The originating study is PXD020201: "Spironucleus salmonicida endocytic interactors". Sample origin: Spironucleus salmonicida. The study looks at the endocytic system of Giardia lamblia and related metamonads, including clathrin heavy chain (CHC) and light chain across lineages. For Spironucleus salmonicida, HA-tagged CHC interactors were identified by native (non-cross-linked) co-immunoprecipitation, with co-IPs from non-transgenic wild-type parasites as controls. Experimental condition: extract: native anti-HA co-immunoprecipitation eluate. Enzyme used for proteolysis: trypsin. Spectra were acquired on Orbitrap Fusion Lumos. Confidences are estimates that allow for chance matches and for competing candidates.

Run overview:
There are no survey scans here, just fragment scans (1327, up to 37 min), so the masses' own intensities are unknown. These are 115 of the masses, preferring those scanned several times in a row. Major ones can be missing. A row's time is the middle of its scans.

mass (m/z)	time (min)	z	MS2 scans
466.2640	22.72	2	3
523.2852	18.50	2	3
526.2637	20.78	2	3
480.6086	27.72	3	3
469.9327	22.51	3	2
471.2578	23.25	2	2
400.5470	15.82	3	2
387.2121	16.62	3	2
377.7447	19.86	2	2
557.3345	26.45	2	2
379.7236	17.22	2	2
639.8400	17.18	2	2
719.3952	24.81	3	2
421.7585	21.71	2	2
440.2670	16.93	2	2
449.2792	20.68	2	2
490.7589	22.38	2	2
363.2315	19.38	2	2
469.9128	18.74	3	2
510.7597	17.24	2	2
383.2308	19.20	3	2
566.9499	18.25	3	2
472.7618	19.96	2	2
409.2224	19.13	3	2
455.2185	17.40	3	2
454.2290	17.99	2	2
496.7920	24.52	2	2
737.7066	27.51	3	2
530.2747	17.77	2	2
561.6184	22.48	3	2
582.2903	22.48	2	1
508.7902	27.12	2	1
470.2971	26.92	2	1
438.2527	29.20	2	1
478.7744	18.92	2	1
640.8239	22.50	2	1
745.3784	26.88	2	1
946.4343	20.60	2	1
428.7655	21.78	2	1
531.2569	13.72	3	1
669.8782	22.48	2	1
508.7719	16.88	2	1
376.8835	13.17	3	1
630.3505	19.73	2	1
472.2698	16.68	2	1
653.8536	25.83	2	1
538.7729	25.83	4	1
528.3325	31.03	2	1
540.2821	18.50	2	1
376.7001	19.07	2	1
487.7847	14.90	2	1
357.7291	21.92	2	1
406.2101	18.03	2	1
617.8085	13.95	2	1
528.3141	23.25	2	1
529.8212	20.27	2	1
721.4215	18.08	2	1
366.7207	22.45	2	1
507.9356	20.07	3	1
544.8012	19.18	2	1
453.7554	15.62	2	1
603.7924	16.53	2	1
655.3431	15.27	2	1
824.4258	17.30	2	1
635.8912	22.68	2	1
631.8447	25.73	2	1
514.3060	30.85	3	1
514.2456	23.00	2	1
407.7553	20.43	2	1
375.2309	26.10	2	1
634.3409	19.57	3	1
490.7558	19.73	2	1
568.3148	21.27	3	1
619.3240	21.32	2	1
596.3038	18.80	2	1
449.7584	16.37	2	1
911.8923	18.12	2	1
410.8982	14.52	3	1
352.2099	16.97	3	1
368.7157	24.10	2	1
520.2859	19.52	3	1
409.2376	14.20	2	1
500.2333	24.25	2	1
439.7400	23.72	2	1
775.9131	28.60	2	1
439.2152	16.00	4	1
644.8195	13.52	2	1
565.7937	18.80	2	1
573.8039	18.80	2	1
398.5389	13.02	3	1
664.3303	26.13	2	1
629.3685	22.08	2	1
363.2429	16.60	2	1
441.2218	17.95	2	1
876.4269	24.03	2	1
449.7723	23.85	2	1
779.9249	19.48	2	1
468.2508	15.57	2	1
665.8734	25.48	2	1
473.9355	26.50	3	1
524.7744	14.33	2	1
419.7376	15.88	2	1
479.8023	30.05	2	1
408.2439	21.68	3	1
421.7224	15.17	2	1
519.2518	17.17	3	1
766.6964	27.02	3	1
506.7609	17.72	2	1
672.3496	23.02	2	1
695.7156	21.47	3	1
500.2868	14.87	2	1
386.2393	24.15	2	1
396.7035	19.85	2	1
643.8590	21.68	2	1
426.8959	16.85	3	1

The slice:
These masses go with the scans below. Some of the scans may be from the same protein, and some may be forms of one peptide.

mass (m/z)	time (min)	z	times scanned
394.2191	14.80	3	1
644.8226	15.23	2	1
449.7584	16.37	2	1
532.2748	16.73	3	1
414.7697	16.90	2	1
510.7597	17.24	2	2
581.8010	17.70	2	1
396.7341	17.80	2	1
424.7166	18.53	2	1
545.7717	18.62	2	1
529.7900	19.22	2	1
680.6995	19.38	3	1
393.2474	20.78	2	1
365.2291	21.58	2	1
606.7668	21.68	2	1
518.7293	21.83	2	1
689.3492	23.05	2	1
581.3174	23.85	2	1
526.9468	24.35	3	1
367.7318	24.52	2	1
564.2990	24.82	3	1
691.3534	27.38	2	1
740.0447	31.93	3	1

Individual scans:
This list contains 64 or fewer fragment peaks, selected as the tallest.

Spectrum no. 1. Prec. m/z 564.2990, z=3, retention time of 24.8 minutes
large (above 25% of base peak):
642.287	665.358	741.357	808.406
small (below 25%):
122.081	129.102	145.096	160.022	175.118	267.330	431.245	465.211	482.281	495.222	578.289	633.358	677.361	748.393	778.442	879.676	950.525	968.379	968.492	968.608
ID: SPKPSPALTAVFNSM(+15.99)K
Probability correct: 0.90
Alternative assignments: none found
Labelled peaks: {"495.22": "y4", "642.29": "y5", "741.36": "y6", "665.36": "b7", "778.44": "b8", "950.53": "b10", "129.10": "y1-H2O", "578.29": "y5-CH4SO", "677.36": "y6-CH4SO", "748.39": "y7-CH4SO", "431.25": "b9-H2O++"}

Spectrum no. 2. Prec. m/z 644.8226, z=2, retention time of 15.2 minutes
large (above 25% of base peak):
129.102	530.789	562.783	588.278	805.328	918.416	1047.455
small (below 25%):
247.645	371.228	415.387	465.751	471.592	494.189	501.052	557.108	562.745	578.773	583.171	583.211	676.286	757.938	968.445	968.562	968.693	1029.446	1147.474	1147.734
ID: IKELEEENER
Probability correct: 0.99
Alternative assignments: none found
Labelled peaks: {"676.29": "y5", "805.33": "y6", "918.42": "y7", "1047.46": "y8", "588.28": "y9++", "371.23": "b3", "1029.45": "y8-H2O", "968.45": "b8-NH3"}

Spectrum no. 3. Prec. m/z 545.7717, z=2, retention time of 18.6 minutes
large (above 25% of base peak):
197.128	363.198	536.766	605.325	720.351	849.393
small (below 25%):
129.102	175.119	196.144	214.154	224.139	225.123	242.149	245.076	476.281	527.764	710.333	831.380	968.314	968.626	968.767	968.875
ID: QLEDEISTR
Probability correct: 0.99
Alternative assignments: none found
Labelled peaks: {"175.12": "y1", "363.20": "y3", "476.28": "y4", "605.33": "y5", "720.35": "y6", "849.39": "y7", "242.15": "b2", "831.38": "y7-H2O", "224.14": "b2-H2O", "225.12": "b2-NH3", "710.33": "b6-H2O", "214.15": "a2", "536.77": "precursor-H2O++", "245.08": "int(ED)"}

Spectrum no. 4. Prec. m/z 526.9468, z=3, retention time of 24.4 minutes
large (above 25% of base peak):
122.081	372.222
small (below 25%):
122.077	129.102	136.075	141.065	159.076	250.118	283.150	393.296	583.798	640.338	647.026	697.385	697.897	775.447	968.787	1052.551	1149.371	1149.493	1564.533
ID: ADLLNYNFQKPQK
Probability correct: 0.90
Alternative assignments: none found
Labelled peaks: {"372.22": "y3", "775.45": "y6", "1052.55": "y8", "583.80": "y9++", "640.34": "y10++", "129.10": "y1-H2O", "159.08": "a2", "136.08": "imm. Y"}

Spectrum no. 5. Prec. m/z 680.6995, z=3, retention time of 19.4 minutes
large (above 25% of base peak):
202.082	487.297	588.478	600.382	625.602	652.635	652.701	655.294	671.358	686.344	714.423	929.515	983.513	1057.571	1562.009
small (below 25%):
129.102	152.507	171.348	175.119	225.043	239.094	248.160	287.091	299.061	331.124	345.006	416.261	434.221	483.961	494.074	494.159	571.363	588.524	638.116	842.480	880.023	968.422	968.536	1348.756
ID: SNEVKQPTVQSQNIALQR
Probability correct: 0.99
Alternative assignments: none found
Labelled peaks: {"175.12": "y1", "416.26": "y3", "487.30": "y4", "600.38": "y5", "714.42": "y6", "842.48": "y7", "929.52": "y8", "1057.57": "y9", "202.08": "b2", "331.12": "b3", "686.34": "b6", "983.51": "b9"}

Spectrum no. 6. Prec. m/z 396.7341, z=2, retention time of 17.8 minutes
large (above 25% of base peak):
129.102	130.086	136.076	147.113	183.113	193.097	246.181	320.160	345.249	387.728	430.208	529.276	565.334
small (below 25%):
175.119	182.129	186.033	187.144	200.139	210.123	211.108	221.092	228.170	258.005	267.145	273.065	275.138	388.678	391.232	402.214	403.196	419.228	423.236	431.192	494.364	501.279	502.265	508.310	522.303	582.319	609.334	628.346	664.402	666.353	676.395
ID: QVGYVVK
Probability correct: 0.99
Alternative assignments: none found
Labelled peaks: {"147.11": "y1", "246.18": "y2", "345.25": "y3", "508.31": "y4", "565.33": "y5", "664.40": "y6", "129.10": "y1-H2O", "130.09": "y1-NH3", "228.17": "y2-H2O", "210.12": "b2-H2O", "211.11": "b2-NH3", "267.15": "b3-H2O", "430.21": "b4-H2O", "431.19": "b4-NH3", "529.28": "b5-H2O", "628.35": "b6-H2O", "200.14": "a2", "387.73": "precursor-H2O++", "193.10": "int(GY-CO)", "221.09": "int(GY)", "320.16": "int(VGY)", "419.23": "int(VGYV)", "136.08": "imm. Y"}

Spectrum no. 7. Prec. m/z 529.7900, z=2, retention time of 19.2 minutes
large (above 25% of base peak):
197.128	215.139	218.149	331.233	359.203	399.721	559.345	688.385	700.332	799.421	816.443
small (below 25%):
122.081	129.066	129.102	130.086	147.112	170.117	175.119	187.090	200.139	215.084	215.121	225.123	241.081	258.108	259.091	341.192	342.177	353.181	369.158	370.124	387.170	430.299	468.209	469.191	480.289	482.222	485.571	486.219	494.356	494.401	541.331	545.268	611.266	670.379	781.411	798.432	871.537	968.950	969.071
ID: EIQEEVIAK
Probability correct: 0.99
Alternative assignments: none found
Labelled peaks: {"147.11": "y1", "218.15": "y2", "331.23": "y3", "430.30": "y4", "559.35": "y5", "688.39": "y6", "816.44": "y7", "129.10": "y1-H2O", "130.09": "y1-NH3", "200.14": "y2-H2O", "541.33": "y5-H2O", "670.38": "y6-H2O", "798.43": "y7-H2O", "799.42": "y7-NH3", "399.72": "y7-H2O++", "225.12": "b2-H2O", "353.18": "b3-H2O", "482.22": "b4-H2O", "611.27": "b5-H2O", "215.14": "a2", "241.08": "int(EE-H2O)", "258.11": "int(QE)", "259.09": "int(EE)", "486.22": "int(QEEV)"}

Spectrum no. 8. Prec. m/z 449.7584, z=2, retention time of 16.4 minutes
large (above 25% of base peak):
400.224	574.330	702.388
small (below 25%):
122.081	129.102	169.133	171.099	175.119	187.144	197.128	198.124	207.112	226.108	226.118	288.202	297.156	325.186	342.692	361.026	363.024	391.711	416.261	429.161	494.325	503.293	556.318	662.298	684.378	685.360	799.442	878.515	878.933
ID: VPQASQLR
Probability correct: 0.99
Alternative assignments: none found
Labelled peaks: {"175.12": "y1", "288.20": "y2", "416.26": "y3", "503.29": "y4", "574.33": "y5", "702.39": "y6", "799.44": "y7", "400.22": "y7++", "197.13": "b2", "325.19": "b3", "556.32": "y5-H2O", "684.38": "y6-H2O", "685.36": "y6-NH3", "342.69": "y6-H2O++", "391.71": "y7-NH3++", "169.13": "a2", "198.12": "int(PQ-CO)", "226.12": "int(PQ)", "297.16": "int(PQA)"}

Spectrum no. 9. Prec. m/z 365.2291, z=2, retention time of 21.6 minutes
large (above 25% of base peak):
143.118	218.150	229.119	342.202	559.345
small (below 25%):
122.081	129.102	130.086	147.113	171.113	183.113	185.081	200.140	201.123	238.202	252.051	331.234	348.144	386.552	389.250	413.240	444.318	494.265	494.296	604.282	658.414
ID: AVDILAK
Probability correct: 0.98
Alternative assignments: none found
Labelled peaks: {"147.11": "y1", "218.15": "y2", "331.23": "y3", "444.32": "y4", "559.35": "y5", "658.41": "y6", "171.11": "b2", "129.10": "y1-H2O", "130.09": "y1-NH3", "200.14": "y2-H2O", "201.12": "y2-NH3", "494.30": "b5-H2O", "143.12": "a2", "229.12": "int(DI)", "342.20": "int(DIL)", "413.24": "int(DILA)"}

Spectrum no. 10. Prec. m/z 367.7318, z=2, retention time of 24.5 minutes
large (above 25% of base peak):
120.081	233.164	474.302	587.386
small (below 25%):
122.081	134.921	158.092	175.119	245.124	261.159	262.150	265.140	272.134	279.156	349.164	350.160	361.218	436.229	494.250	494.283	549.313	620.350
ID: FIAAGKK
Probability correct: 0.70
Alternative assignments: none found
Labelled peaks: {"474.30": "y5", "587.39": "y6", "261.16": "b2", "233.16": "a2", "120.08": "imm. F"}

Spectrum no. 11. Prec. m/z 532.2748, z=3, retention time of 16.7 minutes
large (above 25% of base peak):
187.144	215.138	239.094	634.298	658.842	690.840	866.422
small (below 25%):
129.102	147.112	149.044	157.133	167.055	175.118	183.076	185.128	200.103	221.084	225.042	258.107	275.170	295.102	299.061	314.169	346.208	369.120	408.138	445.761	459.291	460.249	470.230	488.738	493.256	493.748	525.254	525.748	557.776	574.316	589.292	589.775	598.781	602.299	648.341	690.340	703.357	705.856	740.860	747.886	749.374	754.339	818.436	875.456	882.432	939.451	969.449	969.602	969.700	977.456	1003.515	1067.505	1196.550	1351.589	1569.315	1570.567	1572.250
ID: TLLAEQGKTEM(+15.99)TTR
Probability correct: 0.99
Alternative assignments: none found
Labelled peaks: {"175.12": "y1", "754.34": "y6", "882.43": "y7", "939.45": "y8", "470.23": "y8++", "1067.51": "y9", "1196.55": "y10", "598.78": "y10++", "634.30": "y11++", "690.84": "y12++", "215.14": "b2", "460.25": "y4-CH4SO", "589.29": "y5-CH4SO", "690.34": "y6-CH4SO", "818.44": "y7-CH4SO", "875.46": "y8-CH4SO", "1003.52": "y9-CH4SO", "525.25": "y9-H2O++", "525.75": "y9-NH3++", "589.78": "y10-H2O++", "602.30": "y11-CH4SO++", "658.84": "y12-CH4SO++", "187.14": "a2", "157.13": "int(LA-CO)", "185.13": "int(LA)", "258.11": "int(EQ)", "314.17": "int(LAE)"}

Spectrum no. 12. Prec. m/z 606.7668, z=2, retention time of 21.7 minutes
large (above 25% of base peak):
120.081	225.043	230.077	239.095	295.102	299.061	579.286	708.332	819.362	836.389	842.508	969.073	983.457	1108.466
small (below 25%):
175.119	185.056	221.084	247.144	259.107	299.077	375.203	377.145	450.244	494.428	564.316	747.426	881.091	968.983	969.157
ID: NDFQEEFQR
Probability correct: 0.99
Alternative assignments: none found
Labelled peaks: {"175.12": "y1", "450.24": "y3", "579.29": "y4", "708.33": "y5", "836.39": "y6", "983.46": "y7", "230.08": "b2", "377.15": "b3", "819.36": "y6-NH3", "120.08": "imm. F"}

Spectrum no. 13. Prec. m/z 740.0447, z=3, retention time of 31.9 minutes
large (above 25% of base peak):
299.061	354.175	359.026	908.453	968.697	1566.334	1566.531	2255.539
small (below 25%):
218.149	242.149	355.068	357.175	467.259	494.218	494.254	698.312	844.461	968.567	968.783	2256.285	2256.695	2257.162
ID: IQDLPNYPQQLPLFM(+15.99)ADAK
Probability correct: 0.90
Alternative assignments: none found
Labelled peaks: {"218.15": "y2", "698.31": "y6", "908.45": "y8", "242.15": "b2", "357.18": "b3", "354.18": "int(PQQ)", "467.26": "int(PQQL)"}

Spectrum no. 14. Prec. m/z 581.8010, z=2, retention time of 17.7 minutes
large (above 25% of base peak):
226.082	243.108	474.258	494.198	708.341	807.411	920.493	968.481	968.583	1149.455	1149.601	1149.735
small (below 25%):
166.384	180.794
ID: NQLVGNQYAR
Probability correct: 0.90
Alternative assignments: none found
Labelled peaks: {"708.34": "y6", "807.41": "y7", "920.49": "y8", "243.11": "b2", "226.08": "b2-NH3"}

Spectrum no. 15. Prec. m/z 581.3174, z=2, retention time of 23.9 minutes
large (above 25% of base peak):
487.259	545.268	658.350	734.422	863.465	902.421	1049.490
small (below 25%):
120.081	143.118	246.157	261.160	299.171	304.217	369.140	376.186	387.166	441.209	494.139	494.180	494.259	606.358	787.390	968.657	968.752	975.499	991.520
ID: GLQEQFQIAK
Probability correct: 0.90
Alternative assignments: none found
Labelled peaks: {"606.36": "y5", "734.42": "y6", "863.47": "y7", "991.52": "y8", "299.17": "b3", "487.26": "y8-H2O++", "143.12": "a2", "120.08": "imm. F"}
Likely also present: IFDEISPDAR, charge 2, m/z 581.79; its peaks: y2 246.16, b2 261.16, b3 376.19, y5 545.27, y6 658.35, y7 787.39, y8 902.42, y9 1049.49

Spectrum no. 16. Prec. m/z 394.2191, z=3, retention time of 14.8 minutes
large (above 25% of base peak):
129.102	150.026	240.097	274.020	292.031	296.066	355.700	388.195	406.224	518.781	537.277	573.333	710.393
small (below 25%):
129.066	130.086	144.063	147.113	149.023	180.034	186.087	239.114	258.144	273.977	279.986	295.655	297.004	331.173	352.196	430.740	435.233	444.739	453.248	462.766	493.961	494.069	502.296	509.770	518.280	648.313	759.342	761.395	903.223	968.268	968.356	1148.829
ID: QQLTHANLQK
Probability correct: 0.99
Alternative assignments: none found
Labelled peaks: {"147.11": "y1", "502.30": "y4", "573.33": "y5", "710.39": "y6", "355.70": "y6++", "406.22": "y7++", "462.77": "y8++", "129.10": "y1-H2O", "130.09": "y1-NH3", "258.14": "y2-NH3", "518.28": "y9-NH3++", "239.11": "b2-H2O", "240.10": "b2-NH3", "352.20": "b3-H2O", "453.25": "b4-H2O", "295.66": "b5-H2O++", "331.17": "b6-H2O++", "388.20": "b7-H2O++", "444.74": "b8-H2O++", "186.09": "int(AN)"}

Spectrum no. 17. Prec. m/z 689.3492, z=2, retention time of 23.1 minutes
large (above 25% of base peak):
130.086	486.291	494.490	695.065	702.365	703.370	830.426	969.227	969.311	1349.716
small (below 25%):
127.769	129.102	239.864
ID: ATFEVQSEPEIK
Probability correct: 0.90
Alternative assignments: none found
Labelled peaks: {"486.29": "y4", "702.37": "y6", "830.43": "y7", "129.10": "y1-H2O", "130.09": "y1-NH3"}

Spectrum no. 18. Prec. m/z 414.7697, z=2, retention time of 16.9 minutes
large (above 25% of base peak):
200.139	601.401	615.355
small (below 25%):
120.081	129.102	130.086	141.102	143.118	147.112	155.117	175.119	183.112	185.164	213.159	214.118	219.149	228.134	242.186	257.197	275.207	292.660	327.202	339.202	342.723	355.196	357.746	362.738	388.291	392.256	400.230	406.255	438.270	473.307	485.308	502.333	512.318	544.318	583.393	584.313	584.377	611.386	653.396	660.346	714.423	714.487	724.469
ID: NIVNLKK
Probability correct: 0.99
Alternative assignments: none found
Labelled peaks: {"147.11": "y1", "275.21": "y2", "388.29": "y3", "502.33": "y4", "601.40": "y5", "714.49": "y6", "357.75": "y6++", "228.13": "b2", "327.20": "b3", "129.10": "y1-H2O", "130.09": "y1-NH3", "257.20": "y2-H2O", "485.31": "y4-NH3", "584.38": "y5-NH3", "200.14": "a2", "406.26": "precursor-NH3++", "214.12": "int(VN)", "242.19": "int(LK)"}
Likely also present: LVAQAVAR, charge 2, m/z 414.26; its peaks: y1 175.12, b2 213.16, y5 544.32, y6 615.36, b7 653.40, y7 714.42

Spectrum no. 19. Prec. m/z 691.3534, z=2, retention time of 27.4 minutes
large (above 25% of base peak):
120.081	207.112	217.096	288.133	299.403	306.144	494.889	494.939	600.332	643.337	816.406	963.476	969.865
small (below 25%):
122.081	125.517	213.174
ID: FSALFSEPEVQK
Probability correct: 0.90
Alternative assignments: none found
Labelled peaks: {"600.33": "y5", "816.41": "y7", "963.48": "y8", "306.14": "b3", "217.10": "b2-H2O", "288.13": "b3-H2O", "207.11": "a2", "120.08": "imm. F"}

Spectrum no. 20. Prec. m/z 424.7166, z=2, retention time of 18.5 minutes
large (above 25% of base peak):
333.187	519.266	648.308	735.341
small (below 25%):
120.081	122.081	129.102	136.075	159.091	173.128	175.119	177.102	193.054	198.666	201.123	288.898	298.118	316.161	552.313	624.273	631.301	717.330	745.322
ID: LSEWSAR
Probability correct: 0.99
Alternative assignments: none found
Labelled peaks: {"175.12": "y1", "333.19": "y3", "519.27": "y4", "648.31": "y5", "735.34": "y6", "201.12": "b2", "316.16": "y3-NH3", "717.33": "y6-H2O", "173.13": "a2", "159.09": "imm. W"}

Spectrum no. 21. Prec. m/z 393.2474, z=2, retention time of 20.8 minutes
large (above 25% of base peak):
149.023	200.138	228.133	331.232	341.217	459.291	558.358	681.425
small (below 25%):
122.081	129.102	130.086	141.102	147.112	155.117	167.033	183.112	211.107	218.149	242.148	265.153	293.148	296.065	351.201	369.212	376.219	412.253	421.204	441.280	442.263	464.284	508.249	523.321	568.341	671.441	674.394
ID: NIVQLAK
Probability correct: 0.98
Alternative assignments: none found
Labelled peaks: {"147.11": "y1", "218.15": "y2", "331.23": "y3", "459.29": "y4", "558.36": "y5", "671.44": "y6", "228.13": "b2", "568.34": "b5", "129.10": "y1-H2O", "130.09": "y1-NH3", "441.28": "y4-H2O", "442.26": "y4-NH3", "211.11": "b2-NH3", "200.14": "a2", "242.15": "int(QL)", "341.22": "int(IVQ)", "412.25": "int(VQLA)"}

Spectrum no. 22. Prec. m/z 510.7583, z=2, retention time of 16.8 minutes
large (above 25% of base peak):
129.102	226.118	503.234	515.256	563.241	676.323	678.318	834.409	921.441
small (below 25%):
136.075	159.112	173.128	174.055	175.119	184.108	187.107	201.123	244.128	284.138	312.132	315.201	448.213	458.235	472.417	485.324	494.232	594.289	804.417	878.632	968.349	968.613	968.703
ID: VSGVYGPGER
Probability correct: 0.99
Alternative assignments: none found
Labelled peaks: {"175.12": "y1", "458.24": "y4", "515.26": "y5", "678.32": "y6", "834.41": "y8", "921.44": "y9", "187.11": "b2", "244.13": "b3", "226.12": "b3-H2O", "159.11": "a2", "136.08": "imm. Y"}

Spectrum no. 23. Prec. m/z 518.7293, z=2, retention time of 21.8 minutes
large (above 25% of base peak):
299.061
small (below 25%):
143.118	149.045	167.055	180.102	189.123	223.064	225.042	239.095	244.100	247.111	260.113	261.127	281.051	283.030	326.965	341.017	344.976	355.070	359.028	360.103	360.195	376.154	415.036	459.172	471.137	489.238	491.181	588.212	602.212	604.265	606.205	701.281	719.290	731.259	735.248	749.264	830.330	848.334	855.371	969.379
ID: IM(+15.99)VEDDEAV
Probability correct: 0.99
Alternative assignments: none found
Labelled peaks: {"189.12": "y2", "261.13": "b2", "360.20": "b3", "489.24": "b4", "604.27": "b5", "719.29": "b6", "848.33": "b7", "701.28": "b6-H2O", "830.33": "b7-H2O", "855.37": "b8-CH4SO"}

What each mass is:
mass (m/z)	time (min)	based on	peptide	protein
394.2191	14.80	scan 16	QQLTHANLQK	Uncharacterized protein (V6LCT9)
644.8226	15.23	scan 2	IKELEEENER	Axonemal dynein ligt chain (V6LHD5)
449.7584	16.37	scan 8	VPQASQLR	Vacuolar ATP synthase subunit d (V6LF31)
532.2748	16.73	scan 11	TLLAEQGKTEM(+15.99)TTR	Axonemal dynein ligt chain (V6LHD5)
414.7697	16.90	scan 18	NIVNLKK	Vacuolar ATP synthase subunit d (V6LF31)
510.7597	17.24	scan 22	VSGVYGPGER	NAD dependent epimerase/dehydratase (V6LCI0)
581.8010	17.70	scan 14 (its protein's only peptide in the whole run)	NQLVGNQYAR	Pumilio-family RNA-binding protein (V6LS48) (rests on one peptide)
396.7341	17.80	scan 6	QVGYVVK	Transmembrane domain-containing protein (V6LID1)
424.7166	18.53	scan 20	LSEWSAR	PCI domain-containing protein (V6LHV3)
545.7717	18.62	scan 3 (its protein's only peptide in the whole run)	QLEDEISTR	SF-assemblin (V6LEI9) (rests on one peptide)
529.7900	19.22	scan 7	EIQEEVIAK	Uncharacterized protein (V6LCT9)
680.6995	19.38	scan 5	SNEVKQPTVQSQNIALQR	Uncharacterized protein (V6LP81)
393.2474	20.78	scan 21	NIVQLAK	NAD dependent epimerase/dehydratase (V6LCI0)
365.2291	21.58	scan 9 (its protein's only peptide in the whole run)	AVDILAK	DNA-directed RNA polymerase I subunit RPA12 (V6LKF9) (rests on one peptide)
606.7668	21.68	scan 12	NDFQEEFQR	Uncharacterized protein (V6LP81)
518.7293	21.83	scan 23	IM(+15.99)VEDDEAV	PCI domain-containing protein (V6LHV3)
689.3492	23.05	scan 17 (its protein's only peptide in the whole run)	ATFEVQSEPEIK	Ankyrin repeat-containing protein (V6LPW4) (rests on one peptide)
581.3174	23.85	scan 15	GLQEQFQIAK	Vacuolar ATP synthase subunit d (V6LF31)
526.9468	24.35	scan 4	ADLLNYNFQKPQK	Vacuolar ATP synthase subunit d (V6LF31)
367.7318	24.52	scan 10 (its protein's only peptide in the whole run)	FIAAGKK (uncertain)	CTP synthase (A0A9P8LY00), if the peptide is right (rests on one peptide)
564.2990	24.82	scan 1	SPKPSPALTAVFNSM(+15.99)K	Transmembrane domain-containing protein (V6LID1)
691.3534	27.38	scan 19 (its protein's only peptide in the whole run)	FSALFSEPEVQK	Annexin (V6LJW5) (rests on one peptide)
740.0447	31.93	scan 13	IQDLPNYPQQLPLFM(+15.99)ADAK	Uncharacterized protein (V6LCT9)

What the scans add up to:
- Scans 1 and 6: 2 peptides of Transmembrane domain-containing protein (SS50377_15831, V6LID1). These scans cover residues 183-205 of its 441 residues.
- Scans 2 and 11: 2 peptides of Axonemal dynein ligt chain (SS50377_16283, V6LHD5). These scans cover residues 158-181 of its 235 residues.
- Scans 4, 8, 15 and 18: 4 peptides of Vacuolar ATP synthase subunit d (SS50377_17202, V6LF31). These scans cover residues 62-69, 228-240, 291-300 and 349-355 of its 355 residues.
- Scans 5 and 12: 2 peptides of Uncharacterized protein (SS50377_17847, V6LP81). These scans cover residues 89-97 and 139-156 of its 258 residues.
- Scans 7, 13 and 16: 3 peptides of Uncharacterized protein (SS50377_18567, V6LCT9). These scans cover residues 44-53, 71-89 and 96-104 of its 271 residues.
- Scans 20 and 23: 2 peptides of PCI domain-containing protein (SS50377_16940, V6LHV3). These scans cover residues 288-294 and 305-313 of its 313 residues.
- Scans 21 and 22: 2 peptides of NAD dependent epimerase/dehydratase (SS50377_19097, V6LCI0). These scans cover residues 103-109 and 170-179 of its 354 residues.